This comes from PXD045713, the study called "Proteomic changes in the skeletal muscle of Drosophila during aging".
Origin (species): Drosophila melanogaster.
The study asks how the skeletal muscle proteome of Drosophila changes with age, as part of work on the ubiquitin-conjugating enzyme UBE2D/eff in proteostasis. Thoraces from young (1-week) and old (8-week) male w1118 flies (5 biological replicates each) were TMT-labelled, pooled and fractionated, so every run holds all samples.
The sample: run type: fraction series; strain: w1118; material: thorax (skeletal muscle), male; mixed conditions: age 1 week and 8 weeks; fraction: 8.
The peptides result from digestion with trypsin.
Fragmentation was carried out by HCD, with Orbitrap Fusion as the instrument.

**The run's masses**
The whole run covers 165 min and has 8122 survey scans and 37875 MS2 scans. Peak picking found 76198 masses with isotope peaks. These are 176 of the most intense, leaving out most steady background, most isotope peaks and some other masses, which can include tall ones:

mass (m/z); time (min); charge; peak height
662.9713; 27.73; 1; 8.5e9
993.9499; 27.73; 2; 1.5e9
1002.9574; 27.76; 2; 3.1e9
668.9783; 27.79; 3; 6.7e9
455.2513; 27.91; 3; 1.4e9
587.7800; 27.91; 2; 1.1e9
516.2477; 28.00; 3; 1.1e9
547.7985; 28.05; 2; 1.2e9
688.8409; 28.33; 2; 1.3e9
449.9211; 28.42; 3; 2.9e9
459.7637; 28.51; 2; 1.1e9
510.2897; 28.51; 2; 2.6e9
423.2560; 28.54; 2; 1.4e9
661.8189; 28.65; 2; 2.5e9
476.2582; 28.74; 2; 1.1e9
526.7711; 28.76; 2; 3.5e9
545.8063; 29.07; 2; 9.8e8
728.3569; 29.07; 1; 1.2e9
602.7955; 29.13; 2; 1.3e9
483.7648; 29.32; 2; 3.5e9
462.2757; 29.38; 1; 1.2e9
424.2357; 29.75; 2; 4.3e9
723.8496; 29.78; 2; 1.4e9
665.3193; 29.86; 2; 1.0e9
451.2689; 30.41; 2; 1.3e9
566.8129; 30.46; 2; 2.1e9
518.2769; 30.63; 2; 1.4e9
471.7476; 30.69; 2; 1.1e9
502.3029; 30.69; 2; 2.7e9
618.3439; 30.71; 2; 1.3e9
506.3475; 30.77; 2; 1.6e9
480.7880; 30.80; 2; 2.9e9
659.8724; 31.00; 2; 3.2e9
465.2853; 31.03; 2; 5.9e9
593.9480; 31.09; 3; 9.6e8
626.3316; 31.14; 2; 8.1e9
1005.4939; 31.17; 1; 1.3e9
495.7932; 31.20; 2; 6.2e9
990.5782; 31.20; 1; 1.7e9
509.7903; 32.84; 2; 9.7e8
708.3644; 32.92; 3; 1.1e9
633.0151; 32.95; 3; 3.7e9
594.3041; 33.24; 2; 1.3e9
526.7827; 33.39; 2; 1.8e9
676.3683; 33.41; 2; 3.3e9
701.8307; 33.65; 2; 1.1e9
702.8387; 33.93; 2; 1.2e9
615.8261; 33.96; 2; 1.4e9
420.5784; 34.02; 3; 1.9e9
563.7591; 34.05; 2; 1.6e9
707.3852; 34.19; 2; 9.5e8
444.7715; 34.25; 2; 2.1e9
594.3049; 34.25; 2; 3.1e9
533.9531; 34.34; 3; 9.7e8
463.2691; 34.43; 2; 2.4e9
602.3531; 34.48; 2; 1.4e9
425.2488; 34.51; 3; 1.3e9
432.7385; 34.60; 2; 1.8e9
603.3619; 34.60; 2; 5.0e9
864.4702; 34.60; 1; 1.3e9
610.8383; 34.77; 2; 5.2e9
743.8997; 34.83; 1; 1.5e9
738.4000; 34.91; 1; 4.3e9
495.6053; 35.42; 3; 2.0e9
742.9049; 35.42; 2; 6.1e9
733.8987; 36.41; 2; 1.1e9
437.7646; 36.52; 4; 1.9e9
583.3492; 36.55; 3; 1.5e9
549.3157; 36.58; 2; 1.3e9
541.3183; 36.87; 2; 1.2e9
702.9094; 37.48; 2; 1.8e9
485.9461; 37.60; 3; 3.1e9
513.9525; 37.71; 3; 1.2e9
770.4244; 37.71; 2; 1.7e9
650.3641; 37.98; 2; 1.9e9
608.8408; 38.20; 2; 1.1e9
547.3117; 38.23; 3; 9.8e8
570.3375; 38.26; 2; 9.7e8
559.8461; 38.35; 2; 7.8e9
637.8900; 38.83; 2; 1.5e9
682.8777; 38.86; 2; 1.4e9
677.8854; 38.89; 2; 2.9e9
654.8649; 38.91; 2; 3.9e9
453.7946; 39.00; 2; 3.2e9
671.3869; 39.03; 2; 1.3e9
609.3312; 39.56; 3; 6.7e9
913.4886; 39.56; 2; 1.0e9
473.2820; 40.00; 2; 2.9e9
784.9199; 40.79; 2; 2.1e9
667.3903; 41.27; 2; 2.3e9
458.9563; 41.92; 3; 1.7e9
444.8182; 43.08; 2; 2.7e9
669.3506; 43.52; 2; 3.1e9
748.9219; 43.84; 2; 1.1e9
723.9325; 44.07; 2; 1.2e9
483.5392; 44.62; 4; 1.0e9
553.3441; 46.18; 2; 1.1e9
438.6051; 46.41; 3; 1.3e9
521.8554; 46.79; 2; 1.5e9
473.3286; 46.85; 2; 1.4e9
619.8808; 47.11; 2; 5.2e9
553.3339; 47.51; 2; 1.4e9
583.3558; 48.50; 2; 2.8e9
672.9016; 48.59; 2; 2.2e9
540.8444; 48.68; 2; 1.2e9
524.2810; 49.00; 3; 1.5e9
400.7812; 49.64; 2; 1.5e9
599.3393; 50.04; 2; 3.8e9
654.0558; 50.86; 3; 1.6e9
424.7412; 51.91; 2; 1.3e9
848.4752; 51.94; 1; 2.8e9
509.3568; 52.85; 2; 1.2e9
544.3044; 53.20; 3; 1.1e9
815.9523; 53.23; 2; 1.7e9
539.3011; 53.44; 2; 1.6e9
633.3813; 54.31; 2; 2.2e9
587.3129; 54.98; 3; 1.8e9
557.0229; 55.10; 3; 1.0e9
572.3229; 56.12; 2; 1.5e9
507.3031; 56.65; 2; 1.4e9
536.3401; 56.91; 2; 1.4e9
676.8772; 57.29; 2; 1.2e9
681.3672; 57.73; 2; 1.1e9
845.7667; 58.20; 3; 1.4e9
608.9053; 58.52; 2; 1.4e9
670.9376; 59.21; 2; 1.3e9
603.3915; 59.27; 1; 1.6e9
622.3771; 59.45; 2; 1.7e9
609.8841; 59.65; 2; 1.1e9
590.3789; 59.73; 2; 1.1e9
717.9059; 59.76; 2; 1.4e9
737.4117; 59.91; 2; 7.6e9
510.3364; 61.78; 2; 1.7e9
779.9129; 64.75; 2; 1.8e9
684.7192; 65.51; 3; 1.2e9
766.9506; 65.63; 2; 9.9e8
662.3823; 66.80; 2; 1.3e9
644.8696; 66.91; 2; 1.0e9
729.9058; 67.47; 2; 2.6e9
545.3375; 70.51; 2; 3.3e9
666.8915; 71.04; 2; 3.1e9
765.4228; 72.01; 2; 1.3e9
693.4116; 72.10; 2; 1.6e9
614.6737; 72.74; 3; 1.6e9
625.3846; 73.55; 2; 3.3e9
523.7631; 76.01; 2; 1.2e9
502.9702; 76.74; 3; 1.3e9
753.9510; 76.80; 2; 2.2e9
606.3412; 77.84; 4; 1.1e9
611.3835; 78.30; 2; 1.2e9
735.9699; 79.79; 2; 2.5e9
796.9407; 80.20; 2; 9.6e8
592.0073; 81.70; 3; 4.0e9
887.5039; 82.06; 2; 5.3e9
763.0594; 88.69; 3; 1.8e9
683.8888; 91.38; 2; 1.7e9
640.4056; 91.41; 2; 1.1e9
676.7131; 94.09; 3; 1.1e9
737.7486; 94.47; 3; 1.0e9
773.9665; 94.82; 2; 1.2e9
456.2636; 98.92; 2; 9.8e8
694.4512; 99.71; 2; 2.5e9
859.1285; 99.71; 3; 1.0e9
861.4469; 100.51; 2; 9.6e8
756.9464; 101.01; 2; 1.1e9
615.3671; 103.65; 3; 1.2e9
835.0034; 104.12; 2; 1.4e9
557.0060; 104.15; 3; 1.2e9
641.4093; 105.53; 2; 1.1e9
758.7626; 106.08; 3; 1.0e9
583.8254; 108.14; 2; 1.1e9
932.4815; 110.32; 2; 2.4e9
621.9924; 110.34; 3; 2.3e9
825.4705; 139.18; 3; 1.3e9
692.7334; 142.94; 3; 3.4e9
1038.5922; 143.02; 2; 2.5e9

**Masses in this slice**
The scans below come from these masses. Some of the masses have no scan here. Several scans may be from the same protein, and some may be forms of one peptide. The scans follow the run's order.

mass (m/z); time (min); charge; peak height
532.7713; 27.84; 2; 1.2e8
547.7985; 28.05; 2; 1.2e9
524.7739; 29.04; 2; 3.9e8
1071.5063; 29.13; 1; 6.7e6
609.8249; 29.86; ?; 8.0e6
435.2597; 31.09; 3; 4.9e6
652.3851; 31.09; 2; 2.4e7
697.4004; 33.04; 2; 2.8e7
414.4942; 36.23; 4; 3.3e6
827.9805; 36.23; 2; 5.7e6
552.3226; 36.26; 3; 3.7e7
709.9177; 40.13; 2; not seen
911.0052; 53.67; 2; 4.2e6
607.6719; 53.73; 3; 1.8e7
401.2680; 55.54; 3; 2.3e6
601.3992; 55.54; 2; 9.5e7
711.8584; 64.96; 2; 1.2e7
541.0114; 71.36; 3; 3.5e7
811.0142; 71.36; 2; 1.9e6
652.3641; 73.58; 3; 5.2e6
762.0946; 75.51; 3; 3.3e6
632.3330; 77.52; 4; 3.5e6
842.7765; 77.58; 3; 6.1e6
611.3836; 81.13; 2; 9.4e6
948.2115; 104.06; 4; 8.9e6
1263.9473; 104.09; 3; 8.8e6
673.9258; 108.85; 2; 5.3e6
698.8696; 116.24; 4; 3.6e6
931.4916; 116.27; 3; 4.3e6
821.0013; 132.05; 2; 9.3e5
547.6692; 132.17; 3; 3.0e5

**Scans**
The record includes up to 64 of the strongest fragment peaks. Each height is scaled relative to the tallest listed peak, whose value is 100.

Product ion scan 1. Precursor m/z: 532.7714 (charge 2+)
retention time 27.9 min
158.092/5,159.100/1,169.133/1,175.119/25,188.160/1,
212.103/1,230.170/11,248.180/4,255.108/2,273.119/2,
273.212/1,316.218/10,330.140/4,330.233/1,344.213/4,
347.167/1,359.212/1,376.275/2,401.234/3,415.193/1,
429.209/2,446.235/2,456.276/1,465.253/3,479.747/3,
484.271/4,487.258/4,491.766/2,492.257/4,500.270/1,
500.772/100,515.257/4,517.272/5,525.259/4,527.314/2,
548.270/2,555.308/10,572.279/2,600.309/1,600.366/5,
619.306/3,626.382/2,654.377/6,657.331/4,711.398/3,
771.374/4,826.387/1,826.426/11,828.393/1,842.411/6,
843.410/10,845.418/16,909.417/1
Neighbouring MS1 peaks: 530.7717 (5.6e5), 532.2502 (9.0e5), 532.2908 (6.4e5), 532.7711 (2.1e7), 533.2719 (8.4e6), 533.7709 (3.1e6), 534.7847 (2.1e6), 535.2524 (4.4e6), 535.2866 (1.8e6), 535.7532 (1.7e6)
Rank 1: (+229.16)-NGM(+15.99)AVGDR - firm
Protein: Restin homolog (CLIP-190, Q9VJE5)
Fragment annotation:
158.092: y1-NH3+
175.119: y1+
230.170: whole tag
273.119: y2-NH3+
316.218: a1+
330.140: y3-NH3+
344.213: b1+
347.167: y3+
401.234: b2+
429.209: y4-NH3+
446.235: y4+
484.271: b3-CH4SO+
500.772: p-CH4SO++
517.272: y5+
548.270: b3+
555.308: b4-CH4SO+
600.309: y6-CH4SO+
619.306: b4+
654.377: b5-CH4SO+
657.331: y7-CH4SO+
711.398: b6-CH4SO+
826.426: b7-CH4SO+

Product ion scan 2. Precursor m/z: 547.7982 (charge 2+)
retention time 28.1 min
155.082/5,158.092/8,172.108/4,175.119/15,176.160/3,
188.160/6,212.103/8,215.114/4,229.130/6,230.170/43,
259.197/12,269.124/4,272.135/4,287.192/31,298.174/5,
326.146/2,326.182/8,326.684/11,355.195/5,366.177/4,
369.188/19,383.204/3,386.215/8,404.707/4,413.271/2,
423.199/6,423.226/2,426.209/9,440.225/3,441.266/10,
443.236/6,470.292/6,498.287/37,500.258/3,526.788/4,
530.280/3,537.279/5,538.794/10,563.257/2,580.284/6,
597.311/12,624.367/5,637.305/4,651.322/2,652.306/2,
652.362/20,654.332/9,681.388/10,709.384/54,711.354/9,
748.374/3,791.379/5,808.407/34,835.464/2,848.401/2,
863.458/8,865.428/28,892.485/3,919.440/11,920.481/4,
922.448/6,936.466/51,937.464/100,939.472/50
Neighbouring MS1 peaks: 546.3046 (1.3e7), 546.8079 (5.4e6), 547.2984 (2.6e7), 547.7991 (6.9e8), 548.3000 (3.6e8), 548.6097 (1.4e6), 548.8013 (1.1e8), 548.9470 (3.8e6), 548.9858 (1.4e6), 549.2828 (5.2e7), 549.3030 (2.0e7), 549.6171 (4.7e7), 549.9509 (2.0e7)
Rank 1: (+229.16)-GPGGPGGPGGR - firm
Protein: La costa (lcs, O61351)
Fragment annotation:
155.082: internal-PG
158.092: y1-NH3+
175.119: y1+
212.103: internal-PGG
215.114: y2-NH3+
230.170: whole tag
259.197: a1+
269.124: internal-GGPG
272.135: y3-NH3+
287.192: b1+
366.177: internal-PGGPG
369.188: y4-NH3+
386.215: y4+
404.707: y10++
413.271: a3+
423.199: internal-PGGPGG
426.209: y5-NH3+
441.266: b3+
443.236: y5+
470.292: a4+
498.287: b4+
500.258: y6+
538.794: p-H2O++
580.284: y7-NH3+
597.311: y7+
624.367: a6+
637.305: y8-NH3+
652.362: b6+
654.332: y8+
681.388: a7+
709.384: b7+
711.354: y9+
791.379: y10-NH3+
808.407: y10+
835.464: a9+
863.458: b9+
892.485: a10+
920.481: b10+

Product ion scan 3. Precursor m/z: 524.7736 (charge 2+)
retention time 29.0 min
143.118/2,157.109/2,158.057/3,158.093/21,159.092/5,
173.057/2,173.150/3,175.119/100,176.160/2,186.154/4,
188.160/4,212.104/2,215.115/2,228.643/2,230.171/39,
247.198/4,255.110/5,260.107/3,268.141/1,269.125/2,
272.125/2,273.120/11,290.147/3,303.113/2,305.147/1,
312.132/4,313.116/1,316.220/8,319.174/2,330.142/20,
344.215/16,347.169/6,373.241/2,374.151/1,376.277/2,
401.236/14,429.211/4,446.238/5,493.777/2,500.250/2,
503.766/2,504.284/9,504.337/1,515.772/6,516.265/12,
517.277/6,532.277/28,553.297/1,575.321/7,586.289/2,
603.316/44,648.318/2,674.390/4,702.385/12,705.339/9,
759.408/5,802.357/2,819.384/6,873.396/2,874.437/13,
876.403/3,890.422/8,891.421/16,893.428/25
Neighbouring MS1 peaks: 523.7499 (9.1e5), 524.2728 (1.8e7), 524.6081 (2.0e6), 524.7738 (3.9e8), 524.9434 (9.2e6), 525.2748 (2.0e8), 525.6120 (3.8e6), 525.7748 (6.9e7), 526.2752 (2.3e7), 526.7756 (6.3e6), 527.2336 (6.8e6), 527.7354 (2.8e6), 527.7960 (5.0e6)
Relative to scan 1, this peptide measures about 16.00 Da lighter. The peaks in common include that scan's b1+, b2+, y1+, y3+, y4+ and y5+. Shifted by that mass: scan 1's b3+ to 532.277, b4+ to 603.316.
Rank 1: (+229.16)-NGMAVGDR - firm
Protein: Restin homolog (CLIP-190, Q9VJE5)
Fragment annotation:
157.109: y1-H2O+
158.093: y1-NH3+
173.057: internal-GD
175.119: y1+
230.171: whole tag
260.107: internal-GMA
272.125: internal-VGD
273.120: y2-NH3+
290.147: y2+
316.220: a1+
330.142: y3-NH3+
344.215: b1+
347.169: y3+
373.241: a2+
401.236: b2+
429.211: y4-NH3+
446.238: y4+
500.250: y5-NH3+
504.284: a3+
515.772: p-H2O++
516.265: p-NH3++
517.277: y5+
532.277: b3+
575.321: a4+
586.289: b4-NH3+
603.316: b4+
648.318: y6+
674.390: a5+
702.385: b5+
705.339: y7+
759.408: b6+
874.437: b7+

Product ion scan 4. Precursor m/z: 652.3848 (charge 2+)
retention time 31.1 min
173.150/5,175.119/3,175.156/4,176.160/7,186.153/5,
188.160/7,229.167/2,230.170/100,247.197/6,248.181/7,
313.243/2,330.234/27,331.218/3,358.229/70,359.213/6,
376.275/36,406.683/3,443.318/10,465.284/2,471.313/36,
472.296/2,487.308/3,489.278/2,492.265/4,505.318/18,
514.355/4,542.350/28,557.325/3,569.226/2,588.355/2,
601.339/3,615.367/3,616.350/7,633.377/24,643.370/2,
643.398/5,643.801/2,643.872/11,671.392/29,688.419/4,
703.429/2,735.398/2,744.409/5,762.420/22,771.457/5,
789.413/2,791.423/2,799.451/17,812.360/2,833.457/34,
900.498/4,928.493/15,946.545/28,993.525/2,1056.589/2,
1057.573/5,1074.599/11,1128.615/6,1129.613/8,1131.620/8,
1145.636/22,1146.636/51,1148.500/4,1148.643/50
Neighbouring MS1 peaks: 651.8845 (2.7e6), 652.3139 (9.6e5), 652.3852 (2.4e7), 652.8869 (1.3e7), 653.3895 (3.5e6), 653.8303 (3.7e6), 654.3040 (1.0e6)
Rank 1: (+229.16)-QLAEQEK(+229.16) - firm
Protein: Restin homolog (CLIP-190, Q9VJE5)
Fragment annotation:
230.170: whole tag
330.234: a1+
358.229: b1+
376.275: y1+
443.318: a2+
471.313: b2+
487.308: y2-H2O+
505.318: y2+
514.355: a3+
542.350: b3+
615.367: y3-H2O+
616.350: y3-NH3+
633.377: y3+
643.398: a4+
643.872: p-NH3++
671.392: b4+
744.409: y4-H2O+
762.420: y4+
771.457: a5+
799.451: b5+
833.457: y5+
900.498: a6+
928.493: b6+
946.545: y6+

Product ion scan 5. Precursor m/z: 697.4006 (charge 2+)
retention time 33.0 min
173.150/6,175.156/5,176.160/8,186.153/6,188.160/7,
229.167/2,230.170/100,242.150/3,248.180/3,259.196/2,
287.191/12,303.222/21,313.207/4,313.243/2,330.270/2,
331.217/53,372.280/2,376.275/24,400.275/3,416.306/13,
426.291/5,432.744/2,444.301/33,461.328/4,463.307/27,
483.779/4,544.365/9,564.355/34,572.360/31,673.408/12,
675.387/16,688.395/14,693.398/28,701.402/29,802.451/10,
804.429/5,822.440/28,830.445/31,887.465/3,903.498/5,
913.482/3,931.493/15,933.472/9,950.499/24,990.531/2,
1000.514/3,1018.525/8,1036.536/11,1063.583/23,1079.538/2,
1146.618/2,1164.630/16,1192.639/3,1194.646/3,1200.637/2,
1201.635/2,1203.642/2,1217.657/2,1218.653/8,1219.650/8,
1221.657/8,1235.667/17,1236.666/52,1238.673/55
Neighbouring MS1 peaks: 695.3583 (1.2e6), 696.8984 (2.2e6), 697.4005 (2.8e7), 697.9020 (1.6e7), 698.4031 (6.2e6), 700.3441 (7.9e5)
Rank 1: (+229.16)-TLQEETSK(+229.16) - firm
Protein: Restin homolog (CLIP-190, Q9VJE5)
Fragment annotation:
230.170: whole tag
242.150: internal-LQ
303.222: a1+
331.217: b1+
376.275: y1+
416.306: a2+
426.291: b2-H2O+
444.301: b2+
463.307: y2+
544.365: a3+
564.355: y3+
572.360: b3+
673.408: a4+
675.387: y4-H2O+
688.395: p-H2O++
693.398: y4+
701.402: b4+
802.451: a5+
804.429: y5-H2O+
822.440: y5+
830.445: b5+
903.498: a6+
913.482: b6-H2O+
931.493: b6+
933.472: y6-NH3+
950.499: y6+
990.531: a7+
1000.514: b7-H2O+
1018.525: b7+
1063.583: y7+

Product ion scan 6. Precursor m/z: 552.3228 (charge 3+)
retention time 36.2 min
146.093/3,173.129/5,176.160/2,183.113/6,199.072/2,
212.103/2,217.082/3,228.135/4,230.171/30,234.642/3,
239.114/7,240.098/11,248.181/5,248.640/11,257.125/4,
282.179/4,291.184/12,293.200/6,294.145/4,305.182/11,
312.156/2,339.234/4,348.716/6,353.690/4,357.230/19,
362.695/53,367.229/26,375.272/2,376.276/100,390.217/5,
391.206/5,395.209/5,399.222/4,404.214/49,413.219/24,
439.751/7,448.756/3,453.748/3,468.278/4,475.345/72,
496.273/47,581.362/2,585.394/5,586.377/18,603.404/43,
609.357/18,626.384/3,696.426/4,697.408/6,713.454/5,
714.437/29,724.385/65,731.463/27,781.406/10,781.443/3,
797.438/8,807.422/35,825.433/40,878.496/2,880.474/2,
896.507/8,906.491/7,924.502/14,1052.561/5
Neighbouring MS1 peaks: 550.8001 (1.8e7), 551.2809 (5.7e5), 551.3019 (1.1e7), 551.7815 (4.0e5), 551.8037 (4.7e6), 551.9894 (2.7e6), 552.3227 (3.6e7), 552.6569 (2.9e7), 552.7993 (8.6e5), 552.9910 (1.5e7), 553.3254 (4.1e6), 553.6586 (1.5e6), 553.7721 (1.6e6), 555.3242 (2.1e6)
Rank 1: (+229.16)-HELDTVQQVK(+229.16) - firm
Protein: Isoform L of Glucose transporter type 1 (Glut1, Q8IRI6-6) (or a close relative)
Fragment annotation:
199.072: internal-DT-H2O
217.082: internal-DT
228.135: internal-VQ
230.171: whole tag
248.640: b2++
257.125: internal-QQ
305.182: b3++
339.234: a1+
353.690: b4-H2O++
362.695: b4++
367.229: b1+
376.276: y1+
404.214: b5-H2O++
413.219: b5++
453.748: b6-H2O++
468.278: a2+
475.345: y2+
496.273: b2+
581.362: a3+
585.394: y3-H2O+
586.377: y3-NH3+
603.404: y3+
609.357: b3+
713.454: y4-H2O+
714.437: y4-NH3+
724.385: b4+
731.463: y4+
797.438: a5+
807.422: b5-H2O+
825.433: b5+
896.507: a6+
906.491: b6-H2O+
924.502: b6+
1052.561: b7+

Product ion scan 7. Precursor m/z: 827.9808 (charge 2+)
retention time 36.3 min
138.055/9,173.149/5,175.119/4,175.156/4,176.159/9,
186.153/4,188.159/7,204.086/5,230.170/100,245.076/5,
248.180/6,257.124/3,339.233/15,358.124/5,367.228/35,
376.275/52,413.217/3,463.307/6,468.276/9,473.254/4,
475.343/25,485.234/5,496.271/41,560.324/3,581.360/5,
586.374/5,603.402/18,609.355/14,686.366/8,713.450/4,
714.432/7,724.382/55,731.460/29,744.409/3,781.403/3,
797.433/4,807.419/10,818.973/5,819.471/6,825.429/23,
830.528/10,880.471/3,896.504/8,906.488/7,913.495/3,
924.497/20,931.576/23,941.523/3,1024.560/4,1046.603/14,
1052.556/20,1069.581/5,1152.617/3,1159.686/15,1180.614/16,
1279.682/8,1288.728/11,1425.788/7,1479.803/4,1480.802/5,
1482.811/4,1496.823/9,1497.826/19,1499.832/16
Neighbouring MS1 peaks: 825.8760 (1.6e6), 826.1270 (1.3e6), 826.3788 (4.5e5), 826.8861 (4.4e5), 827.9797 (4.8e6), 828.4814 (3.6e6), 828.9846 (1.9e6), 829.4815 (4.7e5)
Same neutral mass as scan 6, at another charge and at about the same time. The peaks in common include that scan's b5+, b5++, b6+, b7+, y1+, y2+, y3+ and y4+.
Rank 1: (+229.16)-HELDTVQQVK(+229.16) - firm
Protein: Isoform L of Glucose transporter type 1 (Glut1, Q8IRI6-6) (or a close relative)
Fragment annotation:
230.170: whole tag
257.124: internal-QQ
339.233: a1+
367.228: b1+
376.275: y1+
413.217: b5++
468.276: a2+
475.343: y2+
496.271: b2+
581.360: a3+
586.374: y3-NH3+
603.402: y3+
609.355: b3+
713.450: y4-H2O+
714.432: y4-NH3+
724.382: b4+
731.460: y4+
797.433: a5+
807.419: b5-H2O+
818.973: p-H2O++
819.471: p-NH3++
825.429: b5+
830.528: y5+
896.504: a6+
906.488: b6-H2O+
924.497: b6+
931.576: y6+
1024.560: a7+
1046.603: y7+
1052.556: b7+
1152.617: a8+
1159.686: y8+
1180.614: b8+
1279.682: b9+
1288.728: y9+

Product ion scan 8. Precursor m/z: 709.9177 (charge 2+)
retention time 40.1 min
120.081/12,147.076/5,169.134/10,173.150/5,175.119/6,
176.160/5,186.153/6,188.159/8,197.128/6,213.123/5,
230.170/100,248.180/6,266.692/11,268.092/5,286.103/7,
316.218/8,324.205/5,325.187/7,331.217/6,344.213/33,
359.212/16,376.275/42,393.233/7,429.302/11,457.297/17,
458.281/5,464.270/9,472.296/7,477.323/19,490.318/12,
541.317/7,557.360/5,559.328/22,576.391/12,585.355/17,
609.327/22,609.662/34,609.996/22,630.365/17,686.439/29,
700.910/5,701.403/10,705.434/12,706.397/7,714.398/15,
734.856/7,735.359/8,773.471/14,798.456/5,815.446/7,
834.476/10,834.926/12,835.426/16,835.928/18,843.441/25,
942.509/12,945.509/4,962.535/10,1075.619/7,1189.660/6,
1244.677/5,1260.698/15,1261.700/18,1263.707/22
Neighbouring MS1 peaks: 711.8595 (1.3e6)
Rank 1: (+229.16)-NLQEEVTK(+229.16) - firm
Protein: Restin homolog (CLIP-190, Q9VJE5)
Fragment annotation:
230.170: whole tag
316.218: a1+
344.213: b1+
376.275: y1+
429.302: a2+
457.297: b2+
477.323: y2+
557.360: a3+
576.391: y3+
585.355: b3+
700.910: p-H2O++
701.403: p-NH3++
705.434: y4+
714.398: b4+
815.446: a5+
834.476: y5+
843.441: b5+
942.509: b6+
945.509: y6-NH3+
962.535: y6+
1075.619: y7+

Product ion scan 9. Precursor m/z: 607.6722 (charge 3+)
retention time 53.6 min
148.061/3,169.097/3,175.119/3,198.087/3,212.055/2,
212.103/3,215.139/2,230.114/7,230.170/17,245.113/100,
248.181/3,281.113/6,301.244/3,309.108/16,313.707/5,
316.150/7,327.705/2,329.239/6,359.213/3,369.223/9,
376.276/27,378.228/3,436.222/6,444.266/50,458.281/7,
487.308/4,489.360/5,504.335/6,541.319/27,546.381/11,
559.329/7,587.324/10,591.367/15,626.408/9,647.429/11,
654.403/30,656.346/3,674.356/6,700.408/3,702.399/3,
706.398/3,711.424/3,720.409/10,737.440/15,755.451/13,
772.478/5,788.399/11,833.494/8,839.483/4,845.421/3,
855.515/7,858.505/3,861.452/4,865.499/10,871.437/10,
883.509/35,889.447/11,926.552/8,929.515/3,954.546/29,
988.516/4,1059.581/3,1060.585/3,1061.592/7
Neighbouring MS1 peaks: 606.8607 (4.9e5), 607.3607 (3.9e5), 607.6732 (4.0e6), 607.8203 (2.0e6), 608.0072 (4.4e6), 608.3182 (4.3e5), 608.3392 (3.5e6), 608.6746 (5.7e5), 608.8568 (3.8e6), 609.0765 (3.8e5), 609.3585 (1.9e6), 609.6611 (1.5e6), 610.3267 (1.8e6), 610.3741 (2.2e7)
Rank 1: (+229.16)-LDESNTVLESQK(+229.16) - firm
Protein: Restin homolog (CLIP-190, Q9VJE5)
Fragment annotation:
230.170: whole tag
376.276: y1+
458.281: b2+
487.308: y2-NH3+
504.335: y2+
559.329: a3+
587.324: b3+
591.367: y3+
656.346: b4-H2O+
674.356: b4+
702.399: y4-H2O+
720.409: y4+
788.399: b5+
833.494: y5+
861.452: a6+
871.437: b6-H2O+
889.447: b6+
988.516: b7+

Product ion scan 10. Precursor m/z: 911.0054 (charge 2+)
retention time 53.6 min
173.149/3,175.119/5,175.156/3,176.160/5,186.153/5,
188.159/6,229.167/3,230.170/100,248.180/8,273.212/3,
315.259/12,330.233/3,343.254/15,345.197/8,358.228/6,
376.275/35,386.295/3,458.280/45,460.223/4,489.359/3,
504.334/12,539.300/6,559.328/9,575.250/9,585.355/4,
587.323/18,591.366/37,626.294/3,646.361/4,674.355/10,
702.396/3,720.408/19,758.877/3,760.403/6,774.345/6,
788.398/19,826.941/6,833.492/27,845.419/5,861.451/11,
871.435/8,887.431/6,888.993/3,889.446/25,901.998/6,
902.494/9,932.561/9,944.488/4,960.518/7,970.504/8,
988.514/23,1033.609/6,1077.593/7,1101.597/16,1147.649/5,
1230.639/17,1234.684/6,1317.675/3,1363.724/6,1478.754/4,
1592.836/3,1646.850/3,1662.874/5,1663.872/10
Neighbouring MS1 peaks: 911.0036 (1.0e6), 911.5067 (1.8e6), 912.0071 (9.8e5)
The same neutral mass as scan 9, in a different charge state and at about the same time. Shared peaks include that scan's b5+, b6+, b7+, y1+, y2+, y3+, y4+ and y5+.
Rank 1: (+229.16)-LDESNTVLESQK(+229.16) - firm
Protein: Restin homolog (CLIP-190, Q9VJE5)
Fragment annotation:
230.170: whole tag
315.259: a1+
343.254: b1+
376.275: y1+
458.280: b2+
504.334: y2+
559.328: a3+
587.323: b3+
591.366: y3+
646.361: a4+
674.355: b4+
702.396: y4-H2O+
720.408: y4+
760.403: a5+
788.398: b5+
833.492: y5+
861.451: a6+
871.435: b6-H2O+
889.446: b6+
901.998: p-H2O++
902.494: p-NH3++
932.561: y6+
960.518: a7+
970.504: b7-H2O+
988.514: b7+
1033.609: y7+
1101.597: b8+
1147.649: y8+
1230.639: b9+
1234.684: y9+
1317.675: b10+
1363.724: y10+
1478.754: y11+

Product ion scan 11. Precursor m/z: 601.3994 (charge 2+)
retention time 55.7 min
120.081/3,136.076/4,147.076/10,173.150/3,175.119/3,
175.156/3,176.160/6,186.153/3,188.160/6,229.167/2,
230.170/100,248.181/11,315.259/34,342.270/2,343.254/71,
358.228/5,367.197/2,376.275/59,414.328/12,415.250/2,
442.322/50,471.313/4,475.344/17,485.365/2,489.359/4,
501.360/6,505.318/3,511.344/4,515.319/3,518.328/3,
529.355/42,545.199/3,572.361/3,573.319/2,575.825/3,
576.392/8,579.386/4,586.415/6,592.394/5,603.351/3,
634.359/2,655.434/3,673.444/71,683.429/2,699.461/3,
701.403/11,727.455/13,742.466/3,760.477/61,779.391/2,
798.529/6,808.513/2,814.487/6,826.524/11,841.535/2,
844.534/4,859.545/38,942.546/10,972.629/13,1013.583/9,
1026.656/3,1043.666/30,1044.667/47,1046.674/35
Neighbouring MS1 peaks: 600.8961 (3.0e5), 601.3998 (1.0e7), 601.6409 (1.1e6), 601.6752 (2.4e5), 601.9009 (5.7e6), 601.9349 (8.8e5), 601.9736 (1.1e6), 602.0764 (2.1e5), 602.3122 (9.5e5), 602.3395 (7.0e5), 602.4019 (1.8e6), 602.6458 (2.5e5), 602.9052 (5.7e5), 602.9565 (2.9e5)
Rank 1: (+229.16)-LVSPTVK(+229.16) - firm
Protein: Eukaryotic translation initiation factor 2 subunit 1 (eIF2alpha, P41374)
Fragment annotation:
230.170: whole tag
315.259: a1+
343.254: b1+
376.275: y1+
414.328: a2+
442.322: b2+
475.344: y2+
501.360: a3+
511.344: b3-H2O+
529.355: b3+
576.392: y3+
592.394: p-H2O++
655.434: y4-H2O+
673.444: y4+
699.461: a5+
727.455: b5+
742.466: y5-H2O+
760.477: y5+
798.529: a6+
808.513: b6-H2O+
826.524: b6+
841.535: y6-H2O+
859.545: y6+

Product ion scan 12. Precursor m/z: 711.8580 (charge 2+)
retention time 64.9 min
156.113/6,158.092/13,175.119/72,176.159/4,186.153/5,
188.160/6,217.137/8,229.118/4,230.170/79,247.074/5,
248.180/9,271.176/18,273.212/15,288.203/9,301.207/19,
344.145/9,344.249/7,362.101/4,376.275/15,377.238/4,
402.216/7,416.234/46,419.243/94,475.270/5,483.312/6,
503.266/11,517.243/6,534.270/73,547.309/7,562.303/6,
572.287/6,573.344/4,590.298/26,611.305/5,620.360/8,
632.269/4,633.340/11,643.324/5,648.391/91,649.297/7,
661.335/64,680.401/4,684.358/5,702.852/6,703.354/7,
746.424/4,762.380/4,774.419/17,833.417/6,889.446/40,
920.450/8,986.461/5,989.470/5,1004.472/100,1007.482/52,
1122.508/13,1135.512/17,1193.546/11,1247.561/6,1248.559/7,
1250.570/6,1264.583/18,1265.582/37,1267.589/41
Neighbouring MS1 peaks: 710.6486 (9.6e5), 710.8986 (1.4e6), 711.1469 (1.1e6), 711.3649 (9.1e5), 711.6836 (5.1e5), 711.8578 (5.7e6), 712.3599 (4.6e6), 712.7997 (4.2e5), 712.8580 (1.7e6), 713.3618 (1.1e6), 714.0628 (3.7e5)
Rank 1: (+229.16)-ADSSALDDMLR - firm
Protein: Restin homolog (CLIP-190, Q9VJE5)
Fragment annotation:
158.092: y1-NH3+
175.119: y1+
229.118: internal-LD
230.170: whole tag
247.074: internal-DM
271.176: y2-NH3+
273.212: a1+
288.203: y2+
301.207: b1+
344.145: internal-LDD
362.101: internal-DDM
402.216: y3-NH3+
416.234: b2+
419.243: y3+
475.270: a3+
503.266: b3+
517.243: y4-NH3+
534.270: y4+
562.303: a4+
572.287: b4-H2O+
590.298: b4+
632.269: y5-NH3+
633.340: a5+
643.324: b5-H2O+
649.297: y5+
661.335: b5+
702.852: p-H2O++
703.354: p-H2O++ 13C
746.424: a6+
762.380: y6+
774.419: b6+
833.417: y7+
889.446: b7+
920.450: y8+
986.461: b8-H2O+
989.470: y9-H2O+
1004.472: b8+
1007.482: y9+
1122.508: y10+
1135.512: b9+

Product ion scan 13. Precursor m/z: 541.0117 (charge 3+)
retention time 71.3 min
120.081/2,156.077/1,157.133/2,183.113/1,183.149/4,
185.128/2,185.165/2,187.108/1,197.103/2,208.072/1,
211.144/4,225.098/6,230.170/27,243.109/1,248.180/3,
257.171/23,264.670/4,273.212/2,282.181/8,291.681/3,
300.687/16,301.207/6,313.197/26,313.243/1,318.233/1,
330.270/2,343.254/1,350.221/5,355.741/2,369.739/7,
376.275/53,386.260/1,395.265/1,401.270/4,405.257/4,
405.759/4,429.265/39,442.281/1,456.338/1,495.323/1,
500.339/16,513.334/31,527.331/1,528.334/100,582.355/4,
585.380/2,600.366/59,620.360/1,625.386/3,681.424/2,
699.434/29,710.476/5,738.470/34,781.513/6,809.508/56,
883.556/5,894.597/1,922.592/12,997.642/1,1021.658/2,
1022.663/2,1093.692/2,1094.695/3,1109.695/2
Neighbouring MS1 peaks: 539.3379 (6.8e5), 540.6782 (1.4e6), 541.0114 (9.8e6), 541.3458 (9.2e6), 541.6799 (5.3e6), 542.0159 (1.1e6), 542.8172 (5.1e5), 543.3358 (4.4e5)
Rank 1: (+229.16)-AQVPLAIVSHK(+229.16) - firm
Protein: NADH dehydrogenase [ubiquinone] 1 beta subcomplex subunit 9 (ND-B22, Q9VJZ4)
Fragment annotation:
157.133: internal-LA-CO
183.149: internal-PL-CO
185.128: internal-LA
187.108: internal-VS
197.103: internal-SH-CO
211.144: internal-PL
225.098: internal-SH
230.170: whole tag
257.171: y2++
273.212: a1+
282.181: internal-PLA
291.681: y3-H2O++
300.687: y3++
301.207: b1+
350.221: y4++
376.275: y1+
395.265: internal-PLAI
401.270: a2+
429.265: b2+
442.281: y6++
495.323: y2-H2O+
500.339: a3+
513.334: y2+
528.334: b3+
582.355: y3-H2O+
600.366: y3+
625.386: b4+
681.424: y4-H2O+
699.434: y4+
710.476: a5+
738.470: b5+
781.513: a6+
809.508: b6+
883.556: y6+
894.597: a7+
922.592: b7+
1021.658: b8+
1093.692: y8+

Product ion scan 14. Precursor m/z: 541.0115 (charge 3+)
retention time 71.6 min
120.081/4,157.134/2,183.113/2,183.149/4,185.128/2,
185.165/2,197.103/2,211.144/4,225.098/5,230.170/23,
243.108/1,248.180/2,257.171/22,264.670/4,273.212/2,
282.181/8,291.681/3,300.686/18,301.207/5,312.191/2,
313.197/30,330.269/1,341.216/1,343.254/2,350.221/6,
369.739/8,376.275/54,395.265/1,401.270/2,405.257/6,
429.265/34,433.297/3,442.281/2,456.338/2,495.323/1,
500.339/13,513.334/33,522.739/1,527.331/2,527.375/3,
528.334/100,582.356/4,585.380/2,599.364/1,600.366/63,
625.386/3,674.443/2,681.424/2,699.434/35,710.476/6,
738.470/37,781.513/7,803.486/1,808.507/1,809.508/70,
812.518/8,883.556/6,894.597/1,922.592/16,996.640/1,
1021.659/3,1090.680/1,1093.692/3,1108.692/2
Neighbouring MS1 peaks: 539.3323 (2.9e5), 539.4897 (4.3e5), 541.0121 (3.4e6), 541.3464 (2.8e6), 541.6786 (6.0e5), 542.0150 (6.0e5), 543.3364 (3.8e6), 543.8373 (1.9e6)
Same precursor as scan 13 and at about the same time. Recurring here: scan 13's y2++, y3+, y3++, y4+, y4++, y6+, y6++ and y8+.
Rank 1: (+229.16)-AQVPLAIVSHK(+229.16) - firm
Protein: NADH dehydrogenase [ubiquinone] 1 beta subcomplex subunit 9 (ND-B22, Q9VJZ4)
Fragment annotation:
157.134: internal-LA-CO
183.149: internal-PL-CO
185.128: internal-LA
197.103: internal-SH-CO
211.144: internal-PL
225.098: internal-SH
230.170: whole tag
257.171: y2++
273.212: a1+
282.181: internal-PLA
291.681: y3-H2O++
300.686: y3++
301.207: b1+
341.216: y4-H2O++
350.221: y4++
376.275: y1+
395.265: internal-PLAI
401.270: a2+
429.265: b2+
442.281: y6++
495.323: y2-H2O+
500.339: a3+
513.334: y2+
528.334: b3+
582.356: y3-H2O+
600.366: y3+
625.386: b4+
681.424: y4-H2O+
699.434: y4+
710.476: a5+
738.470: b5+
781.513: a6+
809.508: b6+
812.518: y5+
883.556: y6+
894.597: a7+
922.592: b7+
996.640: y7+
1021.659: b8+
1090.680: b9-H2O+
1093.692: y8+
1108.692: b9+

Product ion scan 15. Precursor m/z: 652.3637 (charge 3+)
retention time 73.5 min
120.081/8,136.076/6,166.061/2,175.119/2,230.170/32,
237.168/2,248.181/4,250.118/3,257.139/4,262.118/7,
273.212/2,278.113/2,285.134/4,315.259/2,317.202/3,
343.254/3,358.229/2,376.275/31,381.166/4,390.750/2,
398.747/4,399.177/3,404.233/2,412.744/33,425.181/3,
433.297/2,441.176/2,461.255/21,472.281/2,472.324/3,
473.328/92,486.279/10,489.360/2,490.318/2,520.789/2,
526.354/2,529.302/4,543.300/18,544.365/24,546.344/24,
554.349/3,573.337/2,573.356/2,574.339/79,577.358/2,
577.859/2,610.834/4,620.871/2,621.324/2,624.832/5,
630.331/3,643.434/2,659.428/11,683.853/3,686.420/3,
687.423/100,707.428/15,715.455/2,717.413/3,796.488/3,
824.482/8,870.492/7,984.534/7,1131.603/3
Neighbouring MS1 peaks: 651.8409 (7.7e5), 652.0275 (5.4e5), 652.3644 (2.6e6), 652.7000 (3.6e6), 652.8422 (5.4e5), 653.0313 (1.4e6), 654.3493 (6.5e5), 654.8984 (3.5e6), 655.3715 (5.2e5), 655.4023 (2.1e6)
Rank 1: (+229.16)-SSGIIHFNYYAPK(+229.16) - firm
Protein: RH19679p (COX7B, Q9VVG5)
Fragment annotation:
120.081: immonium F
136.076: immonium Y
230.170: whole tag
237.168: y2++
250.118: internal-NY-CO
257.139: internal-HF-CO
262.118: internal-FN
278.113: internal-NY
285.134: internal-HF
317.202: b1+
376.275: y1+
399.177: internal-HFN
404.233: b2+
412.744: b6++
425.181: internal-FNY
441.176: internal-NYY
461.255: b3+
473.328: y2+
486.279: b7++
526.354: y3-H2O+
543.300: b8++
544.365: y3+
546.344: a4+
574.339: b4+
624.832: b9++
659.428: a5+
687.423: b5+
707.428: y4+
796.488: a6+
824.482: b6+
870.492: y5+
984.534: y6+
1131.603: y7+

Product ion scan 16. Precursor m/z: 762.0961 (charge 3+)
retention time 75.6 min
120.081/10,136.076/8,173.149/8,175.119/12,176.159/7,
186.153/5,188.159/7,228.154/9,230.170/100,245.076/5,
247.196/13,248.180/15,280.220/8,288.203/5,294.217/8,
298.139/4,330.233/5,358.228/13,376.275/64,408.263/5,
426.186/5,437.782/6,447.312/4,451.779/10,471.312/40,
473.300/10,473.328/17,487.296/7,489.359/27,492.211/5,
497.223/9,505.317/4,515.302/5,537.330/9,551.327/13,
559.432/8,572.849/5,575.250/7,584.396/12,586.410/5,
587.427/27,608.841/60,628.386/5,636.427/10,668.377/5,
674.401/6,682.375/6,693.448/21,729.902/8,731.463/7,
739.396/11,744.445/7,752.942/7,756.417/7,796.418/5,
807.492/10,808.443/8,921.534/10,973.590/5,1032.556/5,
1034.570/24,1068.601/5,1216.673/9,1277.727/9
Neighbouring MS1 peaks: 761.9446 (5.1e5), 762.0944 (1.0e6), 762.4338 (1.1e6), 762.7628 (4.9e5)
Rank 1: (+229.16)-K(+229.16)PMSAQDFNNGFLK(+229.16) - firm
Protein: Methionyl-tRNA formyltransferase, mitochondrial (CG1750-RA, B3DNM1)
Fragment annotation:
120.081: immonium F
230.170: whole tag
294.217: b1++
376.275: y1+
408.263: b3++
451.779: b4++
487.296: b5++
489.359: y2+
551.327: b6++
559.432: a1+
587.427: b1+
608.841: b7++
636.427: y3+
682.375: b8++
693.448: y4+
739.396: b9++
756.417: p-NH3+++
796.418: b10++
807.492: y5+
921.534: y6+
973.590: b5+
1068.601: y7+
1216.673: b7+

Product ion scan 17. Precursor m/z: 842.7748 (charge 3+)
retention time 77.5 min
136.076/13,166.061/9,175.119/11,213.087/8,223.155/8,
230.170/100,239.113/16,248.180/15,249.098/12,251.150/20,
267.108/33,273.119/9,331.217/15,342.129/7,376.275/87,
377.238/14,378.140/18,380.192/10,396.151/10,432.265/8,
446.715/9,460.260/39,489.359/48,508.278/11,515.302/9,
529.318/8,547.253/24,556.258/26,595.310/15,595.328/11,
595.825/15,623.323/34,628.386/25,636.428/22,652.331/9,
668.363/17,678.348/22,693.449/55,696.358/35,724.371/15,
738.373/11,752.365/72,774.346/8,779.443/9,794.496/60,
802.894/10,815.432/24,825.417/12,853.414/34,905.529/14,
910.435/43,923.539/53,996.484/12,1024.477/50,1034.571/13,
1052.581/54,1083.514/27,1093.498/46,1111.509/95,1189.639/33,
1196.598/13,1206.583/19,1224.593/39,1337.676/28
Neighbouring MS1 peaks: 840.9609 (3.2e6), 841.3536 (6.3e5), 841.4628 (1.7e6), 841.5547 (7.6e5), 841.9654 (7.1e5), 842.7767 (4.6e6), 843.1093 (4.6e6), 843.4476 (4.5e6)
Rank 1: (+229.16)-TEYETGNSIIHEETGFLK(+229.16) - firm
Protein: Cuticular protein 49Ah (Cpr49Ah, A1Z8Z7)
Fragment annotation:
136.076: immonium Y
223.155: internal-IH-CO
230.170: whole tag
239.113: internal-HE-CO
249.098: internal-HE-H2O
251.150: internal-IH
267.108: internal-HE
273.119: internal-TGN
331.217: b1+
376.275: y1+
378.140: internal-HEE-H2O
380.192: internal-IHE
396.151: internal-HEE
432.265: a2+
460.260: b2+
489.359: y2+
595.328: y8++
595.825: y8++ 13C
623.323: b3+
636.428: y3+
693.449: y4+
724.371: a4+
752.365: b4+
794.496: y5+
825.417: a5+
853.414: b5+
905.529: y6-H2O+
910.435: b6+
923.539: y6+
996.484: a7+
1024.477: b7+
1034.571: y7-H2O+
1052.581: y7+
1083.514: a8+
1093.498: b8-H2O+
1111.509: b8+
1189.639: y8+
1196.598: a9+
1206.583: b9-H2O+
1224.593: b9+
1337.676: b10+

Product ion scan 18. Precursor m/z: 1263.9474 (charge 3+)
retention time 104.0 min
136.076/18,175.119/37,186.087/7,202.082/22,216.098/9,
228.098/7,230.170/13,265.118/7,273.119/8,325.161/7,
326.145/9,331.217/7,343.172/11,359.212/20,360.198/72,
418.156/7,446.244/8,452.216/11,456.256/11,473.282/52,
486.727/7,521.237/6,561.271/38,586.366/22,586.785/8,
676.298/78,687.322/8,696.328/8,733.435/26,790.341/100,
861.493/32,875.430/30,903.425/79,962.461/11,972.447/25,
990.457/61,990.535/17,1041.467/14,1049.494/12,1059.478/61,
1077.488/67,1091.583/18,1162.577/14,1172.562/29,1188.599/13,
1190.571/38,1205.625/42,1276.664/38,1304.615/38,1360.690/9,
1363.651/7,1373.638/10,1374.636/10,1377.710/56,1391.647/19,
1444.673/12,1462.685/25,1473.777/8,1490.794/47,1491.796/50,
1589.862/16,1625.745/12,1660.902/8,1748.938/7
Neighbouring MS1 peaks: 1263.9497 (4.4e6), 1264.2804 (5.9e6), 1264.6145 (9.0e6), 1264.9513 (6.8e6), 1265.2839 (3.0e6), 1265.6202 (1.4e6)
Rank 1: (+229.16)-ESDDNLSSINSAYTDNSSAVLTANTEQFIIGQR - firm
Protein: Restin homolog (CLIP-190, Q9VJE5)
Fragment annotation:
136.076: immonium Y
175.119: y1+
186.087: internal-AN
202.082: internal-NS
216.098: internal-NT
230.170: whole tag
265.118: internal-YT
273.119: internal-NSA
331.217: a1+
343.172: y3-NH3+
359.212: b1+
360.198: y3+
418.156: internal-TDNS
446.244: b2+
456.256: y4-NH3+
473.282: y4+
561.271: b3+
586.366: y5+
676.298: b4+
733.435: y6+
790.341: b5+
861.493: y7+
875.430: a6+
903.425: b6+
962.461: a7+
972.447: b7-H2O+
990.457: b7+
990.535: y8+
1049.494: a8+
1059.478: b8-H2O+
1077.488: b8+
1091.583: y9+
1162.577: a9+
1172.562: b9-H2O+
1188.599: y10-NH3+
1190.571: b9+
1205.625: y10+
1276.664: y11+
1304.615: b10+
1360.690: y12-NH3+
1363.651: a11+
1373.638: b11-H2O+
1374.636: b11-H2O+ 13C
1377.710: y12+
1391.647: b11+
1444.673: b12-H2O+
1462.685: b12+
1473.777: y13-NH3+
1490.794: y13+
1491.796: y13+ 13C
1589.862: y14+
1625.745: b13+
1660.902: y15+

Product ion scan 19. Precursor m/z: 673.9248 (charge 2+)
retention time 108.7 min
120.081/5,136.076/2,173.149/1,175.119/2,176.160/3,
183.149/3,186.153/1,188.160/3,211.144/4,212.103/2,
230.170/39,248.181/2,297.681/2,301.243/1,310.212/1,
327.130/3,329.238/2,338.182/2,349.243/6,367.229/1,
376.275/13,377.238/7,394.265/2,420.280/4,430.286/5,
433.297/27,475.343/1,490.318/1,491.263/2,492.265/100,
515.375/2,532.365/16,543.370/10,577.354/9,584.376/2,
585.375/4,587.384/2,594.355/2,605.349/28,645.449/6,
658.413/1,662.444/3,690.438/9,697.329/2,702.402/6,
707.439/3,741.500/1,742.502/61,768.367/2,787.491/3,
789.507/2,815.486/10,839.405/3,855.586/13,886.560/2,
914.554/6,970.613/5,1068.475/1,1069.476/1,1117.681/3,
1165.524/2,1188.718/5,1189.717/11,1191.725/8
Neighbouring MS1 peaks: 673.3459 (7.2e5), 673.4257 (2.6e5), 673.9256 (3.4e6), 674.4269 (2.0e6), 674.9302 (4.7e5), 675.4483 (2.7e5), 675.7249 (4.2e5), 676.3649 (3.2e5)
Rank 1: (+229.16)-FDIPLVGK(+229.16) - firm
Protein: Phosphatidylinositol-glycan biosynthesis class X protein (CG30381-RB, F3YDB9)
Fragment annotation:
120.081: immonium F
183.149: internal-IP-CO
211.144: internal-IP
230.170: whole tag
310.212: internal-PLV
349.243: a1+
376.275: y1+
377.238: b1+
433.297: y2+
492.265: b2+
532.365: y3+
577.354: a3+
605.349: b3+
645.449: y4+
702.402: b4+
742.502: y5+
787.491: a5+
815.486: b5+
855.586: y6+
886.560: a6+
914.554: b6+
970.613: y7+

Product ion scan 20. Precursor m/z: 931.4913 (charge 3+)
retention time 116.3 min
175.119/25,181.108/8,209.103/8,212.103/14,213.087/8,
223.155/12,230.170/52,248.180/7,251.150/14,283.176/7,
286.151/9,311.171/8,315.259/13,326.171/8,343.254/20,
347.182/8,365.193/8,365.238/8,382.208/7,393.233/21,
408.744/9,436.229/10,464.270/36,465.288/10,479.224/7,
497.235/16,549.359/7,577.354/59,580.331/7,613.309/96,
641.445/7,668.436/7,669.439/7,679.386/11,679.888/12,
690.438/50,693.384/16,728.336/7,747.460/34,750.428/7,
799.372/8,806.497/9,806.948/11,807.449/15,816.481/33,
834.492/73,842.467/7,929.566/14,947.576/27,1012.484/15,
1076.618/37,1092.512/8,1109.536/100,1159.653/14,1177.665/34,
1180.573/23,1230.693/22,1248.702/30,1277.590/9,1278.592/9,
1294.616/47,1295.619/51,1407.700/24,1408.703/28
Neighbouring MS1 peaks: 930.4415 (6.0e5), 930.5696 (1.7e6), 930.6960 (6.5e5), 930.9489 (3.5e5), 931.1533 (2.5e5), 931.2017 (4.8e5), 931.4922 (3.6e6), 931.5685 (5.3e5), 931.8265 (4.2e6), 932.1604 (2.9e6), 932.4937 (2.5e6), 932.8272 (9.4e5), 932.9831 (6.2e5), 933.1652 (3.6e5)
Rank 1: (+229.16)-YALLGSLETAHLNAPGGVADYFQR - firm
Protein: Beta hydroxy acid dehydrogenase 2 (Had2, Q5U1B0)
Fragment annotation:
175.119: y1+
181.108: internal-AH-CO
209.103: internal-AH
212.103: internal-PGG
223.155: internal-HL-CO
230.170: whole tag
251.150: internal-HL
286.151: y2-NH3+
311.171: internal-PGGV
365.193: internal-HLN
365.238: a1+
382.208: internal-PGGVA
393.233: b1+
436.229: internal-AHLN
464.270: b2+
497.235: internal-PGGVAD
549.359: a3+
577.354: b3+
613.309: y4+
690.438: b4+
693.384: b11++
728.336: y5+
747.460: b5+
799.372: y6+
806.497: a6+
806.948: b13++
807.449: b13++ 13C
816.481: b6-H2O+
834.492: b6+
842.467: b14++
929.566: b7-H2O+
947.576: b7+
1012.484: y9+
1076.618: b8+
1092.512: y10-NH3+
1109.536: y10+
1159.653: b9-H2O+
1177.665: b9+
1180.573: y11+
1230.693: b10-H2O+
1248.702: b10+
1277.590: y12-NH3+
1278.592: y12-NH3+ 13C
1294.616: y12+
1295.619: y12+ 13C
1407.700: y13+
1408.703: y13+ 13C

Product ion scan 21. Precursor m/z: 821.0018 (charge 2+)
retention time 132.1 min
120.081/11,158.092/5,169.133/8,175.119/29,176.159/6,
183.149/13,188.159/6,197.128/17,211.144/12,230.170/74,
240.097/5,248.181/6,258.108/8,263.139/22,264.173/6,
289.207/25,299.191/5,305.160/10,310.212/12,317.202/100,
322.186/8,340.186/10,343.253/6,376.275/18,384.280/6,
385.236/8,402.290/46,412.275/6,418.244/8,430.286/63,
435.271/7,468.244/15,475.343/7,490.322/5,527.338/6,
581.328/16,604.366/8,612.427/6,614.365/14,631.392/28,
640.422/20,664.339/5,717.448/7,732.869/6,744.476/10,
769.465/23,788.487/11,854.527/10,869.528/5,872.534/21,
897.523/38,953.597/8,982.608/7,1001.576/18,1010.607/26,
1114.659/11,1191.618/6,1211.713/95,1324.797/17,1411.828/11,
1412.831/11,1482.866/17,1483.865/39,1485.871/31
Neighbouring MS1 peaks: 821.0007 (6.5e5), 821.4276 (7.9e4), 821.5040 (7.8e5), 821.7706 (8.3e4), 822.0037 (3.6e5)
Rank 1: (+229.16)-SLPIEQLPVIFR - firm
Protein: Uncoordinated 79, isoform C (unc79, Q9VDY5)
Fragment annotation:
120.081: immonium F
158.092: y1-NH3+
169.133: internal-PV-CO
175.119: y1+
183.149: internal-LP-CO
197.128: internal-PV
211.144: internal-LP
230.170: whole tag
240.097: internal-EQ-H2O
258.108: internal-EQ
289.207: a1+
305.160: y2-NH3+
310.212: internal-LPV
317.202: b1+
322.186: y2+
340.186: internal-PIE
402.290: a2+
412.275: b2-H2O+
418.244: y3-NH3+
430.286: b2+
435.271: y3+
468.244: internal-PIEQ
527.338: b3+
581.328: internal-PIEQL
612.427: a4+
614.365: y5-NH3+
631.392: y5+
640.422: b4+
744.476: y6+
769.465: b5+
869.528: a6+
872.534: y7+
897.523: b6+
982.608: a7+
1001.576: y8+
1010.607: b7+
1114.659: y9+
1211.713: y10+
1324.797: y11+

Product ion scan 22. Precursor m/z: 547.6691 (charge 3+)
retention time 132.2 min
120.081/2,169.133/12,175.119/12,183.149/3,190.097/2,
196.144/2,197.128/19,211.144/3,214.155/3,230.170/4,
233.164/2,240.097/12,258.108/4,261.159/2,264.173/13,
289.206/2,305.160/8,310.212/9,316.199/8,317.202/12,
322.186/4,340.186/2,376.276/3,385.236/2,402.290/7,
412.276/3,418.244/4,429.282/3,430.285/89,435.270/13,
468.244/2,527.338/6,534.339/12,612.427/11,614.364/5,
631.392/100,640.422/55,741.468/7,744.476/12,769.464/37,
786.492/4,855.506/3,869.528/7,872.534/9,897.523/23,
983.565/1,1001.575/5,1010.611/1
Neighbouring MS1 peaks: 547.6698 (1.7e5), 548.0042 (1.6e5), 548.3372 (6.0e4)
Same neutral mass as scan 21, in a different charge state and at about the same time. The peaks in common include scan 21's b7+, y1+, y2+, y3+, y5+, y6+, y7+ and y8+.
Rank 1: (+229.16)-SLPIEQLPVIFR - firm
Protein: Uncoordinated 79, isoform C (unc79, Q9VDY5)
Fragment annotation:
120.081: immonium F
169.133: internal-PV-CO
175.119: y1+
183.149: internal-LP-CO
197.128: internal-PV
211.144: internal-LP
230.170: whole tag
233.164: internal-IF-CO
240.097: internal-EQ-H2O
258.108: internal-EQ
261.159: internal-IF
289.206: a1+
305.160: y2-NH3+
310.212: internal-LPV
316.199: y5++
317.202: b1+
322.186: y2+
340.186: internal-PIE
402.290: a2+
412.276: b2-H2O+
418.244: y3-NH3+
430.285: b2+
435.270: y3+
468.244: internal-PIEQ
527.338: b3+
534.339: y4+
612.427: a4+
614.364: y5-NH3+
631.392: y5+
640.422: b4+
741.468: a5+
744.476: y6+
769.464: b5+
855.506: y7-NH3+
869.528: a6+
872.534: y7+
897.523: b6+
983.565: y8-H2O+
1001.575: y8+
1010.611: b7+

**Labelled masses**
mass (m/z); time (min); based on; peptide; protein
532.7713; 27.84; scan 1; (+229.16)-NGM(+15.99)AVGDR; CLIP-190
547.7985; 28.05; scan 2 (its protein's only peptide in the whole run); (+229.16)-GPGGPGGPGGR; lcs (rests on one peptide)
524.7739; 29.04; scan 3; (+229.16)-NGMAVGDR; CLIP-190
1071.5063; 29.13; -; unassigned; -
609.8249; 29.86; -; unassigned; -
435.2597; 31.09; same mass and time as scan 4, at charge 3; (+229.16)-QLAEQEK(+229.16); CLIP-190
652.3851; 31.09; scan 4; (+229.16)-QLAEQEK(+229.16); CLIP-190
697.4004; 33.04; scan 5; (+229.16)-TLQEETSK(+229.16); CLIP-190
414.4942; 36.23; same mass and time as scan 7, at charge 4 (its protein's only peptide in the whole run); (+229.16)-HELDTVQQVK(+229.16); Glut1 (or a close relative) (rests on one peptide)
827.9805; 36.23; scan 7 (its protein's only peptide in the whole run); (+229.16)-HELDTVQQVK(+229.16); Glut1 (or a close relative) (rests on one peptide)
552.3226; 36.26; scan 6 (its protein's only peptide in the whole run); (+229.16)-HELDTVQQVK(+229.16); Glut1 (or a close relative) (rests on one peptide)
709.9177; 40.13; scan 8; (+229.16)-NLQEEVTK(+229.16); CLIP-190
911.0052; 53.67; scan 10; (+229.16)-LDESNTVLESQK(+229.16); CLIP-190
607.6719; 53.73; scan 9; (+229.16)-LDESNTVLESQK(+229.16); CLIP-190
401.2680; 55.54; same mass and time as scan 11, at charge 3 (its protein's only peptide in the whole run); (+229.16)-LVSPTVK(+229.16); eIF2alpha (rests on one peptide)
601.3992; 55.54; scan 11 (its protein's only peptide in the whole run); (+229.16)-LVSPTVK(+229.16); eIF2alpha (rests on one peptide)
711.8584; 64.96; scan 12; (+229.16)-ADSSALDDMLR; CLIP-190
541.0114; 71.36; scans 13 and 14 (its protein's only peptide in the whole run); (+229.16)-AQVPLAIVSHK(+229.16); ND-B22 (rests on one peptide)
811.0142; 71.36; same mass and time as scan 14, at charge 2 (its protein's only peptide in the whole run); (+229.16)-AQVPLAIVSHK(+229.16); ND-B22 (rests on one peptide)
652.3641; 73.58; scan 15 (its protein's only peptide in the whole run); (+229.16)-SSGIIHFNYYAPK(+229.16); COX7B (rests on one peptide)
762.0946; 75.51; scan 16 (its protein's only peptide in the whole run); (+229.16)-K(+229.16)PMSAQDFNNGFLK(+229.16); Methionyl-tRNA formyltransferase, mitochondrial (B3DNM1) (rests on one peptide)
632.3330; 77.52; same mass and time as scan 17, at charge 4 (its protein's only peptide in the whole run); (+229.16)-TEYETGNSIIHEETGFLK(+229.16); Cpr49Ah (rests on one peptide)
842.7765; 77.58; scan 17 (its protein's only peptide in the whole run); (+229.16)-TEYETGNSIIHEETGFLK(+229.16); Cpr49Ah (rests on one peptide)
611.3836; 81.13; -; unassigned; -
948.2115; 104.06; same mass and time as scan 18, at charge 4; (+229.16)-ESDDNLSSINSAYTDNSSAVLTANTEQFIIGQR; CLIP-190
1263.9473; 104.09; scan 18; (+229.16)-ESDDNLSSINSAYTDNSSAVLTANTEQFIIGQR; CLIP-190
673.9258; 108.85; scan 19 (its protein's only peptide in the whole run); (+229.16)-FDIPLVGK(+229.16); Phosphatidylinositol-glycan biosynthesis class X protein (F3YDB9) (rests on one peptide)
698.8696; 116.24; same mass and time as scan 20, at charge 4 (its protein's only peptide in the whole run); (+229.16)-YALLGSLETAHLNAPGGVADYFQR; Had2 (rests on one peptide)
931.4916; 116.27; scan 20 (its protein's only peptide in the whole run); (+229.16)-YALLGSLETAHLNAPGGVADYFQR; Had2 (rests on one peptide)
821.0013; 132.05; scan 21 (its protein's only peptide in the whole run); (+229.16)-SLPIEQLPVIFR; unc79 (rests on one peptide)
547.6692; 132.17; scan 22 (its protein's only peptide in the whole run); (+229.16)-SLPIEQLPVIFR; unc79 (rests on one peptide)

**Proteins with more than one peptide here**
- Scans 1, 3, 4, 5, 8, 9, 10, 12 and 18: 7 peptides of Restin homolog (CLIP-190, Q9VJE5). These scans cover residues 96-128, 235-242, 650-660, 706-712, 1059-1066, 1401-1412 and 1431-1438 of its 1690 residues.